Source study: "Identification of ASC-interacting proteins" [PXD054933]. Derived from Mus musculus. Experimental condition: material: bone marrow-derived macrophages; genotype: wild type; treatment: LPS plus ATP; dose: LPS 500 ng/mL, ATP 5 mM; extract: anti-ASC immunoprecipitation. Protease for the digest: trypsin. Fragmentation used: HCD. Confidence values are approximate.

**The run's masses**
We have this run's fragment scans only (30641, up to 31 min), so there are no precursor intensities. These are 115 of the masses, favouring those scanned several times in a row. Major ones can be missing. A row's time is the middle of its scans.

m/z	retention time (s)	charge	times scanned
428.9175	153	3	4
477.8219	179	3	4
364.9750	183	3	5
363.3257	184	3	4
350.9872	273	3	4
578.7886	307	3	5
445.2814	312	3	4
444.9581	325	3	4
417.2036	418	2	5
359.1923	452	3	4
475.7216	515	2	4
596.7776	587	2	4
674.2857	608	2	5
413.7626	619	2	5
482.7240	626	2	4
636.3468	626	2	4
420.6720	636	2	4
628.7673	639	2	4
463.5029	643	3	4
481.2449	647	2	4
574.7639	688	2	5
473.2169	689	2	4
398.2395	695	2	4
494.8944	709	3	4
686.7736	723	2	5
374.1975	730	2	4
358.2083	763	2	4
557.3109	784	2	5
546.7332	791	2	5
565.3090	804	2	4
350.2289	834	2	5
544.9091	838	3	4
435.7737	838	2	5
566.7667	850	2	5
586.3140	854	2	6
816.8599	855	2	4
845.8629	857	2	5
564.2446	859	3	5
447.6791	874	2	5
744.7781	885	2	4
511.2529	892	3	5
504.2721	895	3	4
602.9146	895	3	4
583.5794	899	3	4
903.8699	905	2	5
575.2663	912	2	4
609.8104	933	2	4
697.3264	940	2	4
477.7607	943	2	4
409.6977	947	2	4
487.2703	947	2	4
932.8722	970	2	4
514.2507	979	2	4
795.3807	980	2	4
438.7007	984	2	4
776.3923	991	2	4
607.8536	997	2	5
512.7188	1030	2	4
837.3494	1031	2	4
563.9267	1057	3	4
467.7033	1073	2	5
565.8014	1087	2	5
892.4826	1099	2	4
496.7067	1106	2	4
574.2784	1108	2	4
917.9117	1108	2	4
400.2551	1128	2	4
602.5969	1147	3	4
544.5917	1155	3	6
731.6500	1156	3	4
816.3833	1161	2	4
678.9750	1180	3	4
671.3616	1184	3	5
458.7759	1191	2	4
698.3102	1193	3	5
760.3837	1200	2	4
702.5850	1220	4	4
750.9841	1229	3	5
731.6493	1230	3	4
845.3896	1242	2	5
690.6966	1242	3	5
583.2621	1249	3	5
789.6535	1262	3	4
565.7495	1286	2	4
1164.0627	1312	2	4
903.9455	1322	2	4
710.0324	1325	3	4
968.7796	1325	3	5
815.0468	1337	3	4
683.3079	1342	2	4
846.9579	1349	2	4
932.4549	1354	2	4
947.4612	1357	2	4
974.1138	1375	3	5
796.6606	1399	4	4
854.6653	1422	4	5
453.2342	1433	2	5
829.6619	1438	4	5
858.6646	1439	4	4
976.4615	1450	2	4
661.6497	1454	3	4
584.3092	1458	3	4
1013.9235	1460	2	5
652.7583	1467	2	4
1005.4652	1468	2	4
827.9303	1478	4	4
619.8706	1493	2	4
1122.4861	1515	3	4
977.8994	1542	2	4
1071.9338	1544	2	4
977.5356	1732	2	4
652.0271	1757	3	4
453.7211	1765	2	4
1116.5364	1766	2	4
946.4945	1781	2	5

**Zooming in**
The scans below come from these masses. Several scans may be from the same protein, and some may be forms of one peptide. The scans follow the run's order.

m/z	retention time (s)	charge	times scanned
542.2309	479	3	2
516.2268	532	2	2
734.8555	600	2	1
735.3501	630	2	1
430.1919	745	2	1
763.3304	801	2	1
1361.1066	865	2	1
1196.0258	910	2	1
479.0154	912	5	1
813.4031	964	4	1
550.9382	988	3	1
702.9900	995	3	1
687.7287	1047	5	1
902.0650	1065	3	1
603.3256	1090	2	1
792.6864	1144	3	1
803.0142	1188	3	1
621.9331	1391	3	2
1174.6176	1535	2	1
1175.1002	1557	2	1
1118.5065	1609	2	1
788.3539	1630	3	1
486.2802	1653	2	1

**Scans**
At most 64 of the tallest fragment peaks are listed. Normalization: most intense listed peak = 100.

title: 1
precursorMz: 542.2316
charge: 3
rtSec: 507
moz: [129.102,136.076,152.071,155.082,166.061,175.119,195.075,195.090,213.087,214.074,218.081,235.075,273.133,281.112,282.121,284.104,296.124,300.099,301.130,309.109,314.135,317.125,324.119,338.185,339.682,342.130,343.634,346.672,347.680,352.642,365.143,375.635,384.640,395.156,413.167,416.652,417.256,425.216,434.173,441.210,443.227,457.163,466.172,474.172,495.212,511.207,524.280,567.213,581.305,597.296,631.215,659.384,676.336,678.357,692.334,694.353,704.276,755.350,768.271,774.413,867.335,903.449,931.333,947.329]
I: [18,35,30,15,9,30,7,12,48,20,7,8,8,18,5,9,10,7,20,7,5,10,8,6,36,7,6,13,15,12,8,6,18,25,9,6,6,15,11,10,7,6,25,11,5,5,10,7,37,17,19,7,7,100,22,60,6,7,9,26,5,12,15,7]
Matches:
* YHGHSM(+15.99)SDP(+15.99)GVSYR [0.70]
From: Pyruvate dehydrogenase E1 component subunit alpha, somatic form, mitochondrial (Pdha1, P35486), if the peptide is right
Fragment assignments: [(136.076, "imm Y"), (175.119, "y1"), (273.133, "a2"), (282.121, "internal GHS"), (301.130, "b2"), (338.185, "y2"), (347.680, "y6++"), (365.143, "b6++"), (425.216, "y3"), (457.163, "b8-H2O++"), (466.172, "b8++"), (495.212, "b4"), (524.280, "y4"), (581.305, "y5"), (676.336, "y6-H2O"), (694.353, "y6"), (867.335, "b8-CH4SO"), (931.333, "b8")]

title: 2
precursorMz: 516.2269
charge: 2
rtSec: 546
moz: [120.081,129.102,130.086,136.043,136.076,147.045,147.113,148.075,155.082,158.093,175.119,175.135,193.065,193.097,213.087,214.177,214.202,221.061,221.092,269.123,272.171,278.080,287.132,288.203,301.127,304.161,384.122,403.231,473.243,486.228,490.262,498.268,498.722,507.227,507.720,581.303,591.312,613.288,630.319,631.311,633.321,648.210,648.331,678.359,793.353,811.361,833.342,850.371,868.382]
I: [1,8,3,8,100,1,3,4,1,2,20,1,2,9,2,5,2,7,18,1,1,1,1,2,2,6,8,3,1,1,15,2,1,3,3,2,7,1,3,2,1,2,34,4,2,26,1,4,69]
Matches:
* YGM(+31.99)GTSVER [0.90]
From: Pyruvate dehydrogenase E1 component subunit alpha, somatic form, mitochondrial (Pdha1, P35486)
Fragment assignments: [(136.076, "imm Y"), (158.093, "y1-NH3"), (175.119, "y1"), (193.065, "internal GM(+31.99)-CO"), (193.097, "a2"), (221.061, "internal GM(+31.99)"), (221.092, "b2"), (278.080, "internal GM(+31.99)G"), (287.132, "y2-NH3"), (304.161, "y2"), (384.122, "b3"), (403.231, "y3"), (490.262, "y4"), (591.312, "y5"), (630.319, "y6-H2O"), (648.331, "y6"), (793.353, "y7-H2O"), (811.361, "y7"), (850.371, "y8-H2O"), (868.382, "y8")]

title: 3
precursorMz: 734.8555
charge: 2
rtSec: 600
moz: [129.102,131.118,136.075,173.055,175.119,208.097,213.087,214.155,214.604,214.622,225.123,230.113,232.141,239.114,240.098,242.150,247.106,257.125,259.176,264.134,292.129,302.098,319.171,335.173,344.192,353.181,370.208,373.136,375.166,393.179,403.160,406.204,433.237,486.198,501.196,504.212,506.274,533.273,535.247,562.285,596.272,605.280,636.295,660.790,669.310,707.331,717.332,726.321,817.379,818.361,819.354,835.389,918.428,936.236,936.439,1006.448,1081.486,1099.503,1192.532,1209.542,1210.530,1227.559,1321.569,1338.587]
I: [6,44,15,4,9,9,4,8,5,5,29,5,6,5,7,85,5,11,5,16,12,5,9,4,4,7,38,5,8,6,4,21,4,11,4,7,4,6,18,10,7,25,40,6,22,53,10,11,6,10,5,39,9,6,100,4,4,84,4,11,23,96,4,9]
Matches:
* LQQYTQATESSGR [0.99]
From: Lymphocyte-specific protein 1 (Lsp1, P19973)
Fragment assignments: [(136.075, "imm Y"), (175.119, "y1"), (214.155, "a2"), (225.123, "b2-NH3"), (230.113, "internal TQ"), (232.141, "y2"), (242.150, "b2"), (257.125, "internal QQ"), (264.134, "internal QY-CO"), (292.129, "internal QY"), (319.171, "y3"), (353.181, "b3-NH3"), (370.208, "b3"), (375.166, "internal QYT-H2O"), (393.179, "internal QYT"), (406.204, "y4"), (533.273, "b4"), (535.247, "y5"), (605.280, "y11-H2O++"), (636.295, "y6"), (669.310, "y12-H2O++"), (707.331, "y7"), (817.379, "y8-H2O"), (818.361, "y8-NH3"), (835.389, "y8"), (918.428, "y9-H2O"), (936.439, "y9"), (1081.486, "y10-H2O"), (1099.503, "y10"), (1209.542, "y11-H2O"), (1210.530, "y11-NH3"), (1227.559, "y11"), (1338.587, "y12-NH3")]

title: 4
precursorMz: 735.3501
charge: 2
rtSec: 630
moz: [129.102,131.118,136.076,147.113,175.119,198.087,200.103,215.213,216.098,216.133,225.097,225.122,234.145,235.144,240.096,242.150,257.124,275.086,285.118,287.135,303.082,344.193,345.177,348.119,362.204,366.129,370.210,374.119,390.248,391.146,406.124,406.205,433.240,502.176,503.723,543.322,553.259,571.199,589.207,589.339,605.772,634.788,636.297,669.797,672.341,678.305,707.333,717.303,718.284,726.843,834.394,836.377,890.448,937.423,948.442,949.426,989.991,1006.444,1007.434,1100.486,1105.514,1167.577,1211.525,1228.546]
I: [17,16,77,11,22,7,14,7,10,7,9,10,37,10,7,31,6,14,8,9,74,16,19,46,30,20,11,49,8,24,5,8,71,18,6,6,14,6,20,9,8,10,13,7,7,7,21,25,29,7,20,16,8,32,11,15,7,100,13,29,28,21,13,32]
Against scan 3, the neutral mass is about 0.99 Da heavier. Recurring here: that scan's b2, b3, y1, y4, y6 and y7. Moved by the same mass: scan 3's y8 to 836.377, y9 to 937.423, y10 to 1100.486, y11 to 1228.546.
Matches:
* LQQYTQ(+0.98)ATESSGR [0.99]
From: Lymphocyte-specific protein 1 (Lsp1, P19973)
Fragment assignments: [(136.076, "imm Y"), (175.119, "y1"), (225.122, "b2-NH3"), (242.150, "b2"), (370.210, "b3"), (406.205, "y4"), (605.772, "y11-H2O++"), (636.297, "y6"), (669.797, "y12-H2O++"), (707.333, "y7"), (726.843, "prec-NH3++"), (834.394, "b7"), (836.377, "y8"), (937.423, "y9"), (1100.486, "y10"), (1211.525, "y11-NH3"), (1228.546, "y11")]

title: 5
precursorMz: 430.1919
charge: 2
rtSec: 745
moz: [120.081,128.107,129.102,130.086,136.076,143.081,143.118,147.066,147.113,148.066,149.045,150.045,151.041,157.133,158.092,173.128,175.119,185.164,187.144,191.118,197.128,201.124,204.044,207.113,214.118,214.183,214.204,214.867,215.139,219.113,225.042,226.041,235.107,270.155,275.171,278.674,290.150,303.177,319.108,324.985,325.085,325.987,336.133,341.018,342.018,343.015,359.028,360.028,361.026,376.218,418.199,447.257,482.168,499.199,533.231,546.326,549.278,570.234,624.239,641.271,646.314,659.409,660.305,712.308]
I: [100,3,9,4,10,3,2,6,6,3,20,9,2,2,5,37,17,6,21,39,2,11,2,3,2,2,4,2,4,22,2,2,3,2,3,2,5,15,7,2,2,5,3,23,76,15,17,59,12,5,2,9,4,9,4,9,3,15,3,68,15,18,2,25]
Matches:
* FAAAYC[+58.0055]R [0.90]
From: Pyruvate dehydrogenase E1 component subunit alpha, somatic form, mitochondrial (Pdha1, P35486)
Fragment assignments: [(120.081, "imm F"), (136.076, "imm Y"), (143.081, "internal AA"), (158.092, "y1-NH3"), (175.119, "y1"), (191.118, "a2"), (207.113, "internal AY-CO"), (214.118, "internal AAA"), (219.113, "b2"), (235.107, "internal AY"), (290.150, "b3"), (319.108, "y2-NH3"), (325.085, "internal YC[+58.0055]"), (336.133, "y2"), (482.168, "y3-NH3"), (499.199, "y3"), (570.234, "y4"), (624.239, "y5-NH3"), (641.271, "y5"), (712.308, "y6")]

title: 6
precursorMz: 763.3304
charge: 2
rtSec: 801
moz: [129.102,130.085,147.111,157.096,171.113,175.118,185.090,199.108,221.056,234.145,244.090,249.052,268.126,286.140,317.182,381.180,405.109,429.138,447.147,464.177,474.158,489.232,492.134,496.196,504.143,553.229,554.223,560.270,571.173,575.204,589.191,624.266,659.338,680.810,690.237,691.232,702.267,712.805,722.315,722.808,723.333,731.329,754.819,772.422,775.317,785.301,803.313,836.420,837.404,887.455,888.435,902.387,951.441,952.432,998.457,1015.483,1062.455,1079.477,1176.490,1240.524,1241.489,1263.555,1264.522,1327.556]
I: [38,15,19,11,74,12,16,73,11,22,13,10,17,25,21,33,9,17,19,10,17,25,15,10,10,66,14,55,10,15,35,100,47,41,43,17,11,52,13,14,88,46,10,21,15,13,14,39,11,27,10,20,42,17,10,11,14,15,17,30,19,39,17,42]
Matches:
* TPSC[+58.0055]QDIVAGDM[+15.9949]SK [0.90]
From: Lymphocyte-specific protein 1 (Lsp1, P19973)
Fragment assignments: [(129.102, "y1-H2O"), (130.085, "y1-NH3"), (147.111, "y1"), (157.096, "internal PS-CO"), (171.113, "a2"), (185.090, "internal PS"), (199.108, "b2"), (234.145, "y2"), (244.090, "internal QD"), (249.052, "internal SC[+58.0055]"), (268.126, "b3-H2O"), (286.140, "b3"), (317.182, "y3-CH4SO"), (381.180, "y3"), (405.109, "internal C[+58.0055]QD"), (429.138, "b4-H2O"), (447.147, "b4"), (489.232, "y5-CH4SO"), (553.229, "y5"), (560.270, "y6-CH4SO"), (575.204, "b5"), (589.191, "internal PSC[+58.0055]QD"), (624.266, "y6"), (659.338, "y7-CH4SO"), (680.810, "y13-CH4SO++"), (690.237, "b6"), (712.805, "y13++"), (723.333, "y7"), (731.329, "prec-CH4SO++"), (754.819, "prec-NH3++"), (772.422, "y8-CH4SO"), (785.301, "b7-H2O"), (803.313, "b7"), (836.420, "y8"), (902.387, "b8"), (951.441, "y9"), (1240.524, "y11"), (1263.555, "y12-CH4SO"), (1327.556, "y12")]

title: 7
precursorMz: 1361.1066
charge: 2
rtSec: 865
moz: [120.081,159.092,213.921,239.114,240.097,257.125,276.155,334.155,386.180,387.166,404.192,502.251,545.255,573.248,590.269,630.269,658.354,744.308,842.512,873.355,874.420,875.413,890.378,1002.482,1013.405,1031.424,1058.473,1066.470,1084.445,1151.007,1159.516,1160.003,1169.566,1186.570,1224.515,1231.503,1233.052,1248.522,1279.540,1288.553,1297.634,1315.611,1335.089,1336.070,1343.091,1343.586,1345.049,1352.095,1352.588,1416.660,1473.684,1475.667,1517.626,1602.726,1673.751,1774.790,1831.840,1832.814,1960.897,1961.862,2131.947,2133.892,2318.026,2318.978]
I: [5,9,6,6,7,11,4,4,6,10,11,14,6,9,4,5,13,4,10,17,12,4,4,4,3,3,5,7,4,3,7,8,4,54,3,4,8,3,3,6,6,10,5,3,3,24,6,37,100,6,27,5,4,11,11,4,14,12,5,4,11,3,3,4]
Matches:
* QQFWGNEGTAEGTEPSQSERPEEK [0.99]
From: Lymphocyte-specific protein 1 (Lsp1, P19973)
Fragment assignments: [(120.081, "imm F"), (159.092, "imm W"), (239.114, "b2-H2O"), (240.097, "b2-NH3"), (257.125, "b2"), (276.155, "y2"), (334.155, "internal FW"), (386.180, "b3-H2O"), (387.166, "b3-NH3"), (404.192, "b3"), (502.251, "y4"), (573.248, "b4-NH3"), (590.269, "b4"), (630.269, "b5-NH3"), (658.354, "y5"), (744.308, "b6-NH3"), (873.355, "b7-NH3"), (874.420, "y7"), (890.378, "b7"), (1002.482, "y8"), (1031.424, "b9-NH3"), (1066.470, "y20++"), (1151.007, "y21-NH3++"), (1159.516, "y21++"), (1186.570, "y10"), (1224.515, "y22-NH3++"), (1231.503, "b11-NH3"), (1233.052, "y22++"), (1248.522, "b11"), (1279.540, "b23-NH3++"), (1288.553, "y23-NH3++"), (1315.611, "y11"), (1352.095, "prec-H2O++"), (1352.588, "prec-NH3++"), (1416.660, "y12"), (1473.684, "y13"), (1517.626, "b14-H2O"), (1602.726, "y14"), (1673.751, "y15"), (1774.790, "y16"), (1831.840, "y17"), (1960.897, "y18"), (2131.947, "y20"), (2318.026, "y21")]

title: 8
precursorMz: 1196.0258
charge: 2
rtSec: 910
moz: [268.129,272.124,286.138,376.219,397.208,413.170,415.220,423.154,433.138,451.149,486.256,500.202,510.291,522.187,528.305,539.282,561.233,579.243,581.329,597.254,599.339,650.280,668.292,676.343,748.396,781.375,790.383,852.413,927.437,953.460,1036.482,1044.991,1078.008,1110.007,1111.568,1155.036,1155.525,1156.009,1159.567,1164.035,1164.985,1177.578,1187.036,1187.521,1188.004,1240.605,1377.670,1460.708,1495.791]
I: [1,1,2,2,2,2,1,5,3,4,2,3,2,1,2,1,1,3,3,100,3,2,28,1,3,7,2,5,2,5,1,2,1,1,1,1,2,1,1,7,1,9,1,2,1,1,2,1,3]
Matches:
* GDVFTC[+58.0055]SVM[+15.9949]HEALHNHYTQK [0.90]
Fragment assignments: [(272.124, "b3"), (376.219, "y3"), (539.282, "y4"), (676.343, "y5"), (790.383, "y6"), (927.437, "y7"), (1078.008, "y18-CH4SO++"), (1110.007, "y18++"), (1111.568, "y9"), (1164.035, "prec-CH4SO++"), (1187.036, "prec-H2O++"), (1187.521, "prec-NH3++"), (1240.605, "y10"), (1377.670, "y11"), (1460.708, "y12-CH4SO")]

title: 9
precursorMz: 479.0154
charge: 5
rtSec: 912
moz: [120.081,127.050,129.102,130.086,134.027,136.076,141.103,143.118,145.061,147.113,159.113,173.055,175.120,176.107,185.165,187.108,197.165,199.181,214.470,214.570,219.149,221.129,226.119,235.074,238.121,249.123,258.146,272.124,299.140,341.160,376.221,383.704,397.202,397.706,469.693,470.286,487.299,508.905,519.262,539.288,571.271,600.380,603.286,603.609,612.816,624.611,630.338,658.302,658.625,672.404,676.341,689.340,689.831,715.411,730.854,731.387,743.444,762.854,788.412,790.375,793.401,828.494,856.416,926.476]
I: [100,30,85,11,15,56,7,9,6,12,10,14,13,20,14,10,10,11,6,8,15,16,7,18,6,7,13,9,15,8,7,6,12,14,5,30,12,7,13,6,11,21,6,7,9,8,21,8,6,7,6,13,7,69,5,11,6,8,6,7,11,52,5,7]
Same neutral mass as scan 8, at another charge and at about the same time. The peaks in common include that scan's b3, y3, y4, y5 and y6.
Matches:
* GDVFTC[+58.0055]SVM[+15.9949]HEALHNHYTQK [0.90]
Fragment assignments: [(120.081, "imm F"), (129.102, "y1-H2O"), (130.086, "y1-NH3"), (136.076, "imm Y"), (145.061, "a2"), (147.113, "y1"), (173.055, "b2"), (226.119, "y5+++"), (258.146, "y2-NH3"), (272.124, "b3"), (376.221, "y3"), (508.905, "y12+++"), (539.288, "y4"), (624.611, "y15+++"), (676.341, "y5"), (689.340, "y11++"), (730.854, "y12-CH4SO++"), (762.854, "y12++"), (790.375, "y6")]
Likely also present: KLDIQALR (2+, m/z 478.80): y1 175.120, y4 487.299, y5 600.380, y6 715.411, y7 828.494

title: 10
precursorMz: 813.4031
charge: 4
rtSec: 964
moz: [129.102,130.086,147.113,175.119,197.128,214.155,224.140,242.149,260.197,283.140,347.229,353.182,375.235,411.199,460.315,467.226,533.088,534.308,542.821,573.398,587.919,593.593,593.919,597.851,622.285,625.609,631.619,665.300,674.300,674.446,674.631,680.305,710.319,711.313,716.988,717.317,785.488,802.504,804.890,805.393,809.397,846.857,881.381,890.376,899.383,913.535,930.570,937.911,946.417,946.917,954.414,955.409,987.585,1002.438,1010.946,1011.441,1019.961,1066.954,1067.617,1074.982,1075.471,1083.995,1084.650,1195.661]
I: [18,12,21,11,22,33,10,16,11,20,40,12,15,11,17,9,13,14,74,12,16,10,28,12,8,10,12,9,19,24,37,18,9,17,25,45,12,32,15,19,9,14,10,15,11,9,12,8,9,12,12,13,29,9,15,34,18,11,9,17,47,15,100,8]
Matches:
* QLQDQDKDKEDDGGHSLEQPGQQTLISLK [0.90]
From: Lymphocyte-specific protein 1 (Lsp1, P19973)
Fragment assignments: [(129.102, "y1-H2O"), (130.086, "y1-NH3"), (147.113, "y1"), (214.155, "a2"), (224.140, "b2-H2O"), (242.149, "b2"), (260.197, "y2"), (283.140, "internal QPG"), (347.229, "y3"), (353.182, "b3-NH3"), (411.199, "internal QPGQ"), (460.315, "y4"), (467.226, "b4-H2O"), (534.308, "y10-NH3++"), (542.821, "y10++"), (573.398, "y5"), (597.851, "y11-H2O++"), (674.446, "y6"), (680.305, "b18+++"), (710.319, "b6-H2O"), (785.488, "y7-NH3"), (802.504, "y7"), (846.857, "b15-NH3++"), (890.376, "b16-NH3++"), (913.535, "y8-NH3"), (930.570, "y8"), (946.417, "b17-H2O++"), (946.917, "b17-NH3++"), (954.414, "b8-NH3"), (955.409, "b8-NH3 M+1"), (987.585, "y9"), (1010.946, "b18-H2O++"), (1011.441, "b18-NH3++"), (1019.961, "b18++"), (1067.617, "y10-NH3"), (1074.982, "b19-H2O++"), (1075.471, "b19-NH3++"), (1083.995, "b19++"), (1084.650, "y10"), (1195.661, "y11-NH3")]

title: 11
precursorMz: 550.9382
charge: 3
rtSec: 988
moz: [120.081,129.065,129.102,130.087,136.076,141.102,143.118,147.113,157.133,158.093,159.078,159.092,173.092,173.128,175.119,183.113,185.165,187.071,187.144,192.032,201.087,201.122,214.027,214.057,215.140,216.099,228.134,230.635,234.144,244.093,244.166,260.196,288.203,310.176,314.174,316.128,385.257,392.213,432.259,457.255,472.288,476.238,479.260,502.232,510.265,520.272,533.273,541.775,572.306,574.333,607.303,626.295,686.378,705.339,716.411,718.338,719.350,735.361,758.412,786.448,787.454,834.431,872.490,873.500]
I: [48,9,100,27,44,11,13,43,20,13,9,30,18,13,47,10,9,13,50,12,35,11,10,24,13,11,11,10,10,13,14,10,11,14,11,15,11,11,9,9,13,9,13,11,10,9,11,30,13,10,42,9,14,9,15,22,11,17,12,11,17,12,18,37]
Matches:
* TLWETGEVQSQSASK [0.99]
From: Lymphocyte-specific protein 1 (Lsp1, P19973)
Fragment assignments: [(129.102, "y1-H2O"), (130.087, "y1-NH3"), (147.113, "y1"), (159.092, "imm W"), (187.144, "a2"), (215.140, "b2"), (234.144, "y2"), (392.213, "y4"), (502.232, "y10-NH3++"), (520.272, "y5"), (607.303, "y6"), (718.338, "y7-NH3"), (735.361, "y7"), (834.431, "y8")]

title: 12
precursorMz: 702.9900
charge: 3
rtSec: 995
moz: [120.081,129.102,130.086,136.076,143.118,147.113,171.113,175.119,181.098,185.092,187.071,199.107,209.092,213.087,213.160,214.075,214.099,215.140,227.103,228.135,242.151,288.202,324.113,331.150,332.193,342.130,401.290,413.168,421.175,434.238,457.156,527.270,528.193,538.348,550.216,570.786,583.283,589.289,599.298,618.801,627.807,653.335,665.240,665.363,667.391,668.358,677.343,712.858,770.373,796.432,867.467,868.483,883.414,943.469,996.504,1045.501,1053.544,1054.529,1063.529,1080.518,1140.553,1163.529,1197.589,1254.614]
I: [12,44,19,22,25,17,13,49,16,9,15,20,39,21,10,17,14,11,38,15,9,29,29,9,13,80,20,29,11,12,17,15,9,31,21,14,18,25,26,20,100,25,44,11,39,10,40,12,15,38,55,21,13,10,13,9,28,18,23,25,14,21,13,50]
Matches:
* EPDPEDAVGGSGEAEEHLIR [0.99]
From: Lymphocyte-specific protein 1 (Lsp1, P19973)
Fragment assignments: [(143.118, "internal AV-CO"), (171.113, "internal AV"), (175.119, "y1"), (185.092, "internal PD-CO"), (187.071, "internal DA"), (199.107, "a2"), (209.092, "b2-H2O"), (213.087, "internal PD"), (227.103, "b2"), (228.135, "internal AVG"), (288.202, "y2"), (342.130, "b3"), (401.290, "y3"), (413.168, "internal PEDA"), (421.175, "b4-H2O"), (434.238, "y7++"), (457.156, "internal DPED"), (527.270, "y9++"), (538.348, "y4"), (550.216, "b5-H2O"), (570.786, "y10++"), (599.298, "y11++"), (618.801, "y12-H2O++"), (627.807, "y12++"), (665.240, "b6-H2O"), (667.391, "y5"), (677.343, "y13++"), (712.858, "y14++"), (770.373, "y15++"), (796.432, "y6"), (867.467, "y7"), (883.414, "y17++"), (996.504, "y8"), (1053.544, "y9"), (1140.553, "y10"), (1197.589, "y11"), (1254.614, "y12")]

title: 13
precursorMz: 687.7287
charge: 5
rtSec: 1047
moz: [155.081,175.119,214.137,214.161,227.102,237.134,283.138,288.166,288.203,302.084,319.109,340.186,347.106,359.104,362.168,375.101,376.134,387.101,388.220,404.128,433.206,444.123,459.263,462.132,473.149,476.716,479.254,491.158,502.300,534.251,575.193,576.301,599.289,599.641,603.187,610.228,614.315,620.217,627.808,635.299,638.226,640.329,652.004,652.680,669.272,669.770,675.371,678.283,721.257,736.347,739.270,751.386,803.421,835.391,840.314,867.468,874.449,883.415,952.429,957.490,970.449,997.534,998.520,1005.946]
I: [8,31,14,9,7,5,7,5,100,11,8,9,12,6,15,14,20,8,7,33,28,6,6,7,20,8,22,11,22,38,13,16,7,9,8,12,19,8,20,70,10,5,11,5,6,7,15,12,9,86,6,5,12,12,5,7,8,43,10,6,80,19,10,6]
Relative to scan 12, the neutral mass is about 1327.66 Da heavier. Recurring here: that scan's y1, y2, y7, y11++, y12++ and y17++.
Matches:
* VHLEESNLSYREPDPEDAVGGSGEAEEHLIR [0.90]
From: Lymphocyte-specific protein 1 (Lsp1, P19973)
Fragment assignments: [(175.119, "y1"), (237.134, "b2"), (288.203, "y2"), (479.254, "b4"), (599.289, "y11++"), (627.808, "y12++"), (835.391, "b14++"), (867.468, "y7"), (883.415, "y17++"), (1005.946, "b17++")]

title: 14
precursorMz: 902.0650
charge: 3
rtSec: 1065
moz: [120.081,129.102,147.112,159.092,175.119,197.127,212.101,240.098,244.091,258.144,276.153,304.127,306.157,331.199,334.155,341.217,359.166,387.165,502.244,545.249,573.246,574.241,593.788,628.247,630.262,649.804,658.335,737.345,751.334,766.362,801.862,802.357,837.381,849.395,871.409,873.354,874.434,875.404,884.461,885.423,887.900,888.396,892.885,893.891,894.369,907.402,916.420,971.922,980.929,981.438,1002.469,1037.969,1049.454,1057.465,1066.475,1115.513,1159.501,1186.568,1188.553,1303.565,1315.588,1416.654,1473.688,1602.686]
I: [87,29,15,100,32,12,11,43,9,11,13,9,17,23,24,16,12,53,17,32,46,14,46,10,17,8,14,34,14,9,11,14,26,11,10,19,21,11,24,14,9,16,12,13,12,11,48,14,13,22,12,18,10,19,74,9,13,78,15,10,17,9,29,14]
Relative to scan 7, the neutral mass is about 17.03 Da lighter. The peaks in common include that scan's y7, y8, y10, y11, y12, y13, y20++ and y21++. Moved by the same mass: that scan's b2 to 240.098, b3 to 387.165, b4 to 573.246, b7 to 873.354.
Matches:
* (-17.03)-QQFWGNEGTAEGTEPSQSERPEEK [0.99]
From: Lymphocyte-specific protein 1 (Lsp1, P19973)
Fragment assignments: [(120.081, "imm F"), (129.102, "y1-H2O"), (147.112, "y1"), (159.092, "imm W"), (212.101, "a2"), (240.098, "b2"), (244.091, "internal NE"), (258.144, "y2-H2O"), (276.153, "y2"), (306.157, "internal FW-CO"), (334.155, "internal FW"), (359.166, "a3"), (387.165, "b3"), (502.244, "y4"), (545.249, "a4"), (573.246, "b4"), (593.788, "y10++"), (630.262, "b5"), (649.804, "y11-NH3++"), (737.345, "y13++"), (801.862, "y14++"), (802.357, "y14++ M+1"), (837.381, "y15++"), (873.354, "b7"), (874.434, "y7"), (887.900, "y16++"), (888.396, "y16++ M+1"), (907.402, "y17-H2O++"), (916.420, "y17++"), (971.922, "y18-H2O++"), (980.929, "y18++"), (981.438, "y18++ M+1"), (1002.469, "y8"), (1037.969, "y19++"), (1057.465, "y20-H2O++"), (1066.475, "y20++"), (1159.501, "y21++"), (1186.568, "y10"), (1315.588, "y11"), (1416.654, "y12"), (1473.688, "y13")]

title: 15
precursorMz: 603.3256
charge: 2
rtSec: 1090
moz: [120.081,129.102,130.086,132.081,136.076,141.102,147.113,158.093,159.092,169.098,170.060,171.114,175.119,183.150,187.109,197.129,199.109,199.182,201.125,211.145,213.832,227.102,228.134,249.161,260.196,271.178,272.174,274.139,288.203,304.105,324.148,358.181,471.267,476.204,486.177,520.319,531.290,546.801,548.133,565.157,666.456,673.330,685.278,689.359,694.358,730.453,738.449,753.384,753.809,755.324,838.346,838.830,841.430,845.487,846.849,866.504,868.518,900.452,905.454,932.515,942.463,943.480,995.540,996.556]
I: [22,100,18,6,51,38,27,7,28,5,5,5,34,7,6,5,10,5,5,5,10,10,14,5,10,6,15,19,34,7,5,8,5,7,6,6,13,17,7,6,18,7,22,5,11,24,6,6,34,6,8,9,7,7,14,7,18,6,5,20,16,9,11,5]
Matches:
* SK(+58.01)SDPIM(+15.99)LLK [0.75]
From: Pyruvate dehydrogenase E1 component subunit alpha, somatic form, mitochondrial (Pdha1, P35486), if the peptide is right
Fragment assignments: [(129.102, "y1-H2O"), (130.086, "y1-NH3"), (147.113, "y1"), (260.196, "y2"), (274.139, "b2"), (476.204, "b4"), (520.319, "y4"), (666.456, "y6-CH4SO"), (730.453, "y6"), (845.487, "y7"), (868.518, "y8-CH4SO"), (932.515, "y8"), (995.540, "b9-CH4SO")]

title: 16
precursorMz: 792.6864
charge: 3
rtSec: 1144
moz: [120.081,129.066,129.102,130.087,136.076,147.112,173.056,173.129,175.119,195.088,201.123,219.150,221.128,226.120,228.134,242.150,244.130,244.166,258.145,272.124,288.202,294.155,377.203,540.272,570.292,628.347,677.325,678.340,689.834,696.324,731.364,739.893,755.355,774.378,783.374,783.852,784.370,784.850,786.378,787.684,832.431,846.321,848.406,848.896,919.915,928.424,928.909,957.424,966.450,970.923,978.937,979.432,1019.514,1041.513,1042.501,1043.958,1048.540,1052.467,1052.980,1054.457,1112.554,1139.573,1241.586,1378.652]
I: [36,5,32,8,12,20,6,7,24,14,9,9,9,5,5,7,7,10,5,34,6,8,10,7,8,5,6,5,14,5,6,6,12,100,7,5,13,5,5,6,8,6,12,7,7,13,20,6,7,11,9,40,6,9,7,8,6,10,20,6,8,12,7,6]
Compared with scan 9, this peptide measures about 15.00 Da lighter. Shared peaks include that scan's b2, b3 and y1. Shifted by that mass, divided by the ion's charge: that scan's y12++ to 755.355.
Matches:
* GDVFTC[+58.0055]SVMHEALHNHYTQ[+0.9840]K [0.90]
Fragment assignments: [(120.081, "imm F"), (129.102, "y1-H2O"), (130.087, "y1-NH3"), (136.076, "imm Y"), (147.112, "y1"), (173.056, "b2"), (244.130, "a3"), (258.145, "y2-H2O"), (272.124, "b3"), (377.203, "y3"), (540.272, "y4"), (677.325, "y5"), (689.834, "y11++"), (755.355, "y12++"), (848.406, "y14++"), (919.915, "y15-H2O++"), (928.424, "y7"), (928.909, "y15++"), (970.923, "y16-NH3++"), (979.432, "y16++"), (1041.513, "y8"), (1043.958, "y17-H2O++"), (1052.980, "y17++"), (1112.554, "y9"), (1241.586, "y10"), (1378.652, "y11")]

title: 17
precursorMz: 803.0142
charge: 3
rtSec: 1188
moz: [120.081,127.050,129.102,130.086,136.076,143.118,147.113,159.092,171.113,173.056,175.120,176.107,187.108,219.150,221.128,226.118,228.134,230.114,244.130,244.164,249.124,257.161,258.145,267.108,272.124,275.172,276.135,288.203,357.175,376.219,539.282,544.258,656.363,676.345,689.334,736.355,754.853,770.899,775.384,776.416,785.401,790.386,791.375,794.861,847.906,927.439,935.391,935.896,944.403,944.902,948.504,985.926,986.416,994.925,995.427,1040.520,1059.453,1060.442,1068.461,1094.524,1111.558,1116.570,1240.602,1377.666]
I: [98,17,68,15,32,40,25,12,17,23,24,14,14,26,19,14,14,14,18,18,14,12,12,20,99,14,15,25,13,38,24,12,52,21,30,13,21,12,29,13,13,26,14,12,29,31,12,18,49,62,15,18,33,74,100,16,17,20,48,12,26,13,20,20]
Matches:
* GDVFTC[+58.0055]SVM[+31.9898]HEALHNHYTQK [0.30]
Fragment assignments: [(120.081, "imm F"), (129.102, "y1-H2O"), (130.086, "y1-NH3"), (136.076, "imm Y"), (147.113, "y1"), (173.056, "b2"), (187.108, "internal SV"), (221.128, "internal FT-CO"), (230.114, "internal TQ"), (244.130, "a3"), (249.124, "internal FT"), (257.161, "y2-H2O"), (258.145, "y2-NH3"), (267.108, "internal HE"), (272.124, "b3"), (275.172, "y2"), (376.219, "y3"), (539.282, "y4"), (676.345, "y5"), (689.334, "y11++"), (790.386, "y6"), (927.439, "y7"), (935.391, "y15-H2O++"), (935.896, "y15-NH3++"), (944.403, "y15++"), (944.902, "y15++ M+1"), (985.926, "y16-H2O++"), (986.416, "y16-NH3++"), (994.925, "y16++"), (995.427, "y16++ M+1"), (1040.520, "y8"), (1059.453, "y17-H2O++"), (1068.461, "y17++"), (1094.524, "y9-NH3"), (1111.558, "y9"), (1240.602, "y10"), (1377.666, "y11")]

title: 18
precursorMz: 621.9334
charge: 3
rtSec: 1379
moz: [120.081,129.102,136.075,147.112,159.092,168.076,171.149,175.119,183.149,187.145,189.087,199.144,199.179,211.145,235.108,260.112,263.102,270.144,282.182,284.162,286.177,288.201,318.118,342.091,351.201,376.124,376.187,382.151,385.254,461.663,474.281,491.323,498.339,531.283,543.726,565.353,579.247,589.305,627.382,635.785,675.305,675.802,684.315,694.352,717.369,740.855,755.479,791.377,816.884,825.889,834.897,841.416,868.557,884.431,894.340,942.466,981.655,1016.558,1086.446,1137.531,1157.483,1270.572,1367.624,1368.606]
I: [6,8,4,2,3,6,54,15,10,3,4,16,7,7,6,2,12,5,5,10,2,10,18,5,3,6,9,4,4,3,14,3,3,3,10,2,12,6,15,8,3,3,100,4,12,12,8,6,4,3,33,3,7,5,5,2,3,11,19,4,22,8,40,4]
Matches: not identified

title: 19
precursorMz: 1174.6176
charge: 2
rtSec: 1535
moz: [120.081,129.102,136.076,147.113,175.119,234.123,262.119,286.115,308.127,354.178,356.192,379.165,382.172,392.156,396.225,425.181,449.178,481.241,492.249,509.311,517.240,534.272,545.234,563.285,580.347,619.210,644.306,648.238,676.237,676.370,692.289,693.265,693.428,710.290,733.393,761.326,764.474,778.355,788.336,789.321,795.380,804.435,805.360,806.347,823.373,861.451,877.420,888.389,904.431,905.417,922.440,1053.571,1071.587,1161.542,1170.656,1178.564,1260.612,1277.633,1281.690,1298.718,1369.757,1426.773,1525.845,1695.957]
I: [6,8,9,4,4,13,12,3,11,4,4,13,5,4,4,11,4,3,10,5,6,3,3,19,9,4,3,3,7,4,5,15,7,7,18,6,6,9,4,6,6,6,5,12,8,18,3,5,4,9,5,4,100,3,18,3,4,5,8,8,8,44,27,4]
Matches:
* NFYGGNGIVGAQVPLGAGIALAC[+58.0055]K [0.90]
From: Pyruvate dehydrogenase E1 component subunit alpha, somatic form, mitochondrial (Pdha1, P35486)
Fragment assignments: [(120.081, "imm F"), (129.102, "y1-H2O"), (136.076, "imm Y"), (147.113, "y1"), (234.123, "a2"), (262.119, "b2"), (286.115, "internal GGNG"), (308.127, "y2"), (356.192, "internal VGAQ"), (379.165, "y3"), (392.156, "internal YGGN"), (396.225, "internal AQVP"), (425.181, "b3"), (492.249, "y4"), (509.311, "internal PLGAGI"), (563.285, "y5"), (676.370, "y6"), (693.265, "b7-NH3"), (710.290, "b7"), (733.393, "y7"), (795.380, "a8"), (804.435, "y8"), (805.360, "b8-H2O"), (806.347, "b8-NH3"), (823.373, "b8"), (861.451, "y9"), (904.431, "b9-H2O"), (905.417, "b9-NH3"), (922.440, "b9"), (1071.587, "y11"), (1161.542, "b12-NH3"), (1170.656, "y12"), (1178.564, "b12"), (1260.612, "b13-NH3"), (1277.633, "b13"), (1281.690, "y13-NH3"), (1298.718, "y13"), (1369.757, "y14"), (1426.773, "y15"), (1525.845, "y16"), (1695.957, "y18")]

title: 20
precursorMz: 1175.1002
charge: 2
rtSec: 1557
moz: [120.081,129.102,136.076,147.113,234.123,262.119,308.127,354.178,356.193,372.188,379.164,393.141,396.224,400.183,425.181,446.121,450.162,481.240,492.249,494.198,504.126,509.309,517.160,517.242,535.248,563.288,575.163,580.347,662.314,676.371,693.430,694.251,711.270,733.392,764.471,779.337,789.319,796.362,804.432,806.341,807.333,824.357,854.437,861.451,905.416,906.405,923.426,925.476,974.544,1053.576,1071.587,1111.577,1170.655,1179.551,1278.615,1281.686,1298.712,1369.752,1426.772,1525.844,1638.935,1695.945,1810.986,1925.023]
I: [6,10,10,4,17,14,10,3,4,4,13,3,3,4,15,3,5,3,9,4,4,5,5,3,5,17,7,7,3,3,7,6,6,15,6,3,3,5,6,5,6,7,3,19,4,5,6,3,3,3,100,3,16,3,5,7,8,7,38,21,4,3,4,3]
Against scan 19, this peptide measures about 0.97 Da heavier. The peaks in common include scan 19's y9, y11, y12, y13, y14, y15, y16 and y18. Shifted by that mass: that scan's b7 to 711.270, b8 to 824.357, b9 to 923.426, b12 to 1179.551, b13 to 1278.615.
Matches:
* NFYGGN[+0.9840]GIVGAQVPLGAGIALAC[+58.0055]K [0.85]
From: Pyruvate dehydrogenase E1 component subunit alpha, somatic form, mitochondrial (Pdha1, P35486)
Fragment assignments: [(120.081, "imm F"), (129.102, "y1-H2O"), (136.076, "imm Y"), (147.113, "y1"), (234.123, "a2"), (262.119, "b2"), (308.127, "y2"), (356.193, "internal VGAQ"), (379.164, "y3"), (393.141, "internal YGGN[+0.9840]"), (396.224, "internal AQVP"), (425.181, "b3"), (492.249, "y4"), (509.309, "internal PLGAGI"), (563.288, "y5"), (676.371, "y6"), (694.251, "b7-NH3"), (711.270, "b7"), (733.392, "y7"), (796.362, "a8"), (804.432, "y8"), (806.341, "b8-H2O"), (807.333, "b8-NH3"), (824.357, "b8"), (861.451, "y9"), (905.416, "b9-H2O"), (906.405, "b9-NH3"), (923.426, "b9"), (974.544, "y10"), (1071.587, "y11"), (1170.655, "y12"), (1179.551, "b12"), (1278.615, "b13"), (1281.686, "y13-NH3"), (1298.712, "y13"), (1369.752, "y14"), (1426.772, "y15"), (1525.844, "y16"), (1638.935, "y17"), (1695.945, "y18"), (1810.986, "y19"), (1925.023, "y21")]

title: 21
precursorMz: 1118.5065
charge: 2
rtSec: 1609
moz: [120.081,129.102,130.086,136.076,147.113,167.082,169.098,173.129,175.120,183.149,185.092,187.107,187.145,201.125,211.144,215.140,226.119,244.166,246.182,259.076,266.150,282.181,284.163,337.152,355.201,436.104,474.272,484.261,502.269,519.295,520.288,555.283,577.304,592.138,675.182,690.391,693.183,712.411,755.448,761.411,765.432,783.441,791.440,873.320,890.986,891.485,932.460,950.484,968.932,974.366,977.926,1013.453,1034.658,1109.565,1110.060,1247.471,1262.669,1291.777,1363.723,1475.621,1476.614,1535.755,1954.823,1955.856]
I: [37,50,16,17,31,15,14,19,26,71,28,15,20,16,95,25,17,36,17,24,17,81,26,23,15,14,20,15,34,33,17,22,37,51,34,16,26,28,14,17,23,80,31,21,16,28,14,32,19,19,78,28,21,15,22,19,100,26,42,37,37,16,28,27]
Matches:
* PLAPC[+58.0055]C[+58.0055]GDTPSSTVTLGC[+58.0055]LVK [0.90]
Fragment assignments: [(129.102, "y1-H2O"), (130.086, "y1-NH3"), (147.113, "y1"), (183.149, "a2"), (211.144, "b2"), (246.182, "y2"), (282.181, "b3"), (502.269, "y4-H2O"), (520.288, "y4"), (577.304, "y5"), (592.138, "internal PC[+58.0055]C[+58.0055]GD"), (690.391, "y6"), (791.440, "y7"), (873.320, "b8"), (968.932, "y18-H2O++"), (974.366, "b9"), (977.926, "y18++"), (1013.453, "y19++"), (1262.669, "y12"), (1363.723, "y13"), (1535.755, "y15"), (1954.823, "y18")]

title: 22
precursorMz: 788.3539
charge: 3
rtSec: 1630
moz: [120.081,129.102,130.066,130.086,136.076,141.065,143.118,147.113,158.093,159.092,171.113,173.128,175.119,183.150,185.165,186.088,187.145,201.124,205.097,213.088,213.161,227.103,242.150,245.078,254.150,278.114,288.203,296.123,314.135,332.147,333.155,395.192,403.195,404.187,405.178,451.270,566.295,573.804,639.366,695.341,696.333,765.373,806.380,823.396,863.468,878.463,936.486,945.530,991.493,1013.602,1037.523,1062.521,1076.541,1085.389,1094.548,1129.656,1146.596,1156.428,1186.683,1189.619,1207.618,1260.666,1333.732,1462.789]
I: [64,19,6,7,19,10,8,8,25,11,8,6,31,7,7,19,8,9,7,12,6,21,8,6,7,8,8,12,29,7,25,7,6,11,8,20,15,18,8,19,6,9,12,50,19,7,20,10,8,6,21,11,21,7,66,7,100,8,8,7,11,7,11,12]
Matches:
* NAFAC[+58.0055]FDEEAIGTIQEDYLR [0.90]
From: a variant or close relative of Myosin regulatory light chain 12B (Myl12b, Q3THE2)
Fragment assignments: [(120.081, "imm F"), (136.076, "imm Y"), (143.118, "internal IG-CO"), (158.093, "a2"), (171.113, "internal IG"), (175.119, "y1"), (186.088, "b2"), (242.150, "internal IQ"), (245.078, "internal DE"), (288.203, "y2"), (333.155, "b3"), (403.195, "y6-H2O++"), (404.187, "b4"), (451.270, "y3"), (566.295, "y4"), (695.341, "y5"), (806.380, "y6-NH3"), (823.396, "y6"), (936.486, "y7"), (1037.523, "y8"), (1076.541, "y9-H2O"), (1085.389, "b9"), (1094.548, "y9"), (1156.428, "b10"), (1189.619, "y10-H2O"), (1207.618, "y10"), (1260.666, "y11-H2O")]

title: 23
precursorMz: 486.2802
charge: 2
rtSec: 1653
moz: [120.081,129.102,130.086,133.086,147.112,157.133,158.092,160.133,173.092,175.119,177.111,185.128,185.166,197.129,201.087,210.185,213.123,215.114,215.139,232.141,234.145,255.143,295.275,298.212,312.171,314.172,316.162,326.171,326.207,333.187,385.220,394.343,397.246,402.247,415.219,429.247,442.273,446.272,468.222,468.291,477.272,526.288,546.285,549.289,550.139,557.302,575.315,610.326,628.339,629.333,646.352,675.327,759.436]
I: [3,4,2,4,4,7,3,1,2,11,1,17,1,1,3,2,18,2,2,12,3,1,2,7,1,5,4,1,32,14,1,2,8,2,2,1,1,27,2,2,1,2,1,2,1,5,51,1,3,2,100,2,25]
Matches:
* (+27.99)-AILAELTGR [0.90]
From: Pyruvate dehydrogenase E1 component subunit alpha, somatic form, mitochondrial (Pdha1, P35486)
Fragment assignments: [(158.092, "y1-NH3"), (173.092, "internal AE-CO"), (175.119, "y1"), (185.128, "a2"), (197.129, "internal LT-H2O"), (201.087, "internal AE"), (213.123, "b2"), (215.114, "y2-NH3"), (215.139, "internal LT"), (232.141, "y2"), (298.212, "a3"), (314.172, "internal LAE"), (316.162, "y3-NH3"), (326.207, "b3"), (333.187, "y3"), (397.246, "b4"), (415.219, "internal AELT"), (429.247, "y4-NH3"), (446.272, "y4"), (477.272, "prec-H2O++"), (526.288, "b5"), (557.302, "y5-H2O"), (575.315, "y5"), (628.339, "y6-H2O"), (646.352, "y6"), (759.436, "y7")]

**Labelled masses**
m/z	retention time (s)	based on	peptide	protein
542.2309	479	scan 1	YHGHSM(+15.99)SDP(+15.99)GVSYR (uncertain)	Pdha1, if the peptide is right
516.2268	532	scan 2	YGM(+31.99)GTSVER	Pdha1
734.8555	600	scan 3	LQQYTQATESSGR	Lsp1
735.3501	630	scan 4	LQQYTQ(+0.98)ATESSGR	Lsp1
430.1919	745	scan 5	FAAAYC[+58.0055]R	Pdha1
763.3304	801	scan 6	TPSC[+58.0055]QDIVAGDM[+15.9949]SK	Lsp1
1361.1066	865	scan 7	QQFWGNEGTAEGTEPSQSERPEEK	Lsp1
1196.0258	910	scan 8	GDVFTC[+58.0055]SVM[+15.9949]HEALHNHYTQK	-
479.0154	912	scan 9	GDVFTC[+58.0055]SVM[+15.9949]HEALHNHYTQK	-
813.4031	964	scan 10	QLQDQDKDKEDDGGHSLEQPGQQTLISLK	Lsp1
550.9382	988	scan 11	TLWETGEVQSQSASK	Lsp1
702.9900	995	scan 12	EPDPEDAVGGSGEAEEHLIR	Lsp1
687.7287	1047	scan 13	VHLEESNLSYREPDPEDAVGGSGEAEEHLIR	Lsp1
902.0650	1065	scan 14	(-17.03)-QQFWGNEGTAEGTEPSQSERPEEK	Lsp1
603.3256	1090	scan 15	SK(+58.01)SDPIM(+15.99)LLK (uncertain)	Pdha1, if the peptide is right
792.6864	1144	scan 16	GDVFTC[+58.0055]SVMHEALHNHYTQ[+0.9840]K	-
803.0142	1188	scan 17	GDVFTC[+58.0055]SVM[+31.9898]HEALHNHYTQK (only a guess)	-
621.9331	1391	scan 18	unlabelled	-
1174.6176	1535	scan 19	NFYGGNGIVGAQVPLGAGIALAC[+58.0055]K	Pdha1
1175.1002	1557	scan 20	NFYGGN[+0.9840]GIVGAQVPLGAGIALAC[+58.0055]K	Pdha1
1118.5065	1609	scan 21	PLAPC[+58.0055]C[+58.0055]GDTPSSTVTLGC[+58.0055]LVK	-
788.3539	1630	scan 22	NAFAC[+58.0055]FDEEAIGTIQEDYLR	a variant or close relative of Myl12b
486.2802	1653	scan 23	(+27.99)-AILAELTGR	Pdha1

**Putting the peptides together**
- Scans 2, 5, 19, 20 and 23: 4 peptides of Pyruvate dehydrogenase E1 component subunit alpha, somatic form, mitochondrial (Pdha1, P35486). These scans cover residues 133-141, 159-182, 227-235 and 268-274 of its 390 residues. Scans 1 and 15 may belong here too.
- Scans 3, 4, 6, 7, 10, 11, 12, 13 and 14: 7 peptides of Lymphocyte-specific protein 1 (Lsp1, P19973). These scans cover residues 48-76, 97-120, 131-161, 222-234 and 256-284 of its 330 residues.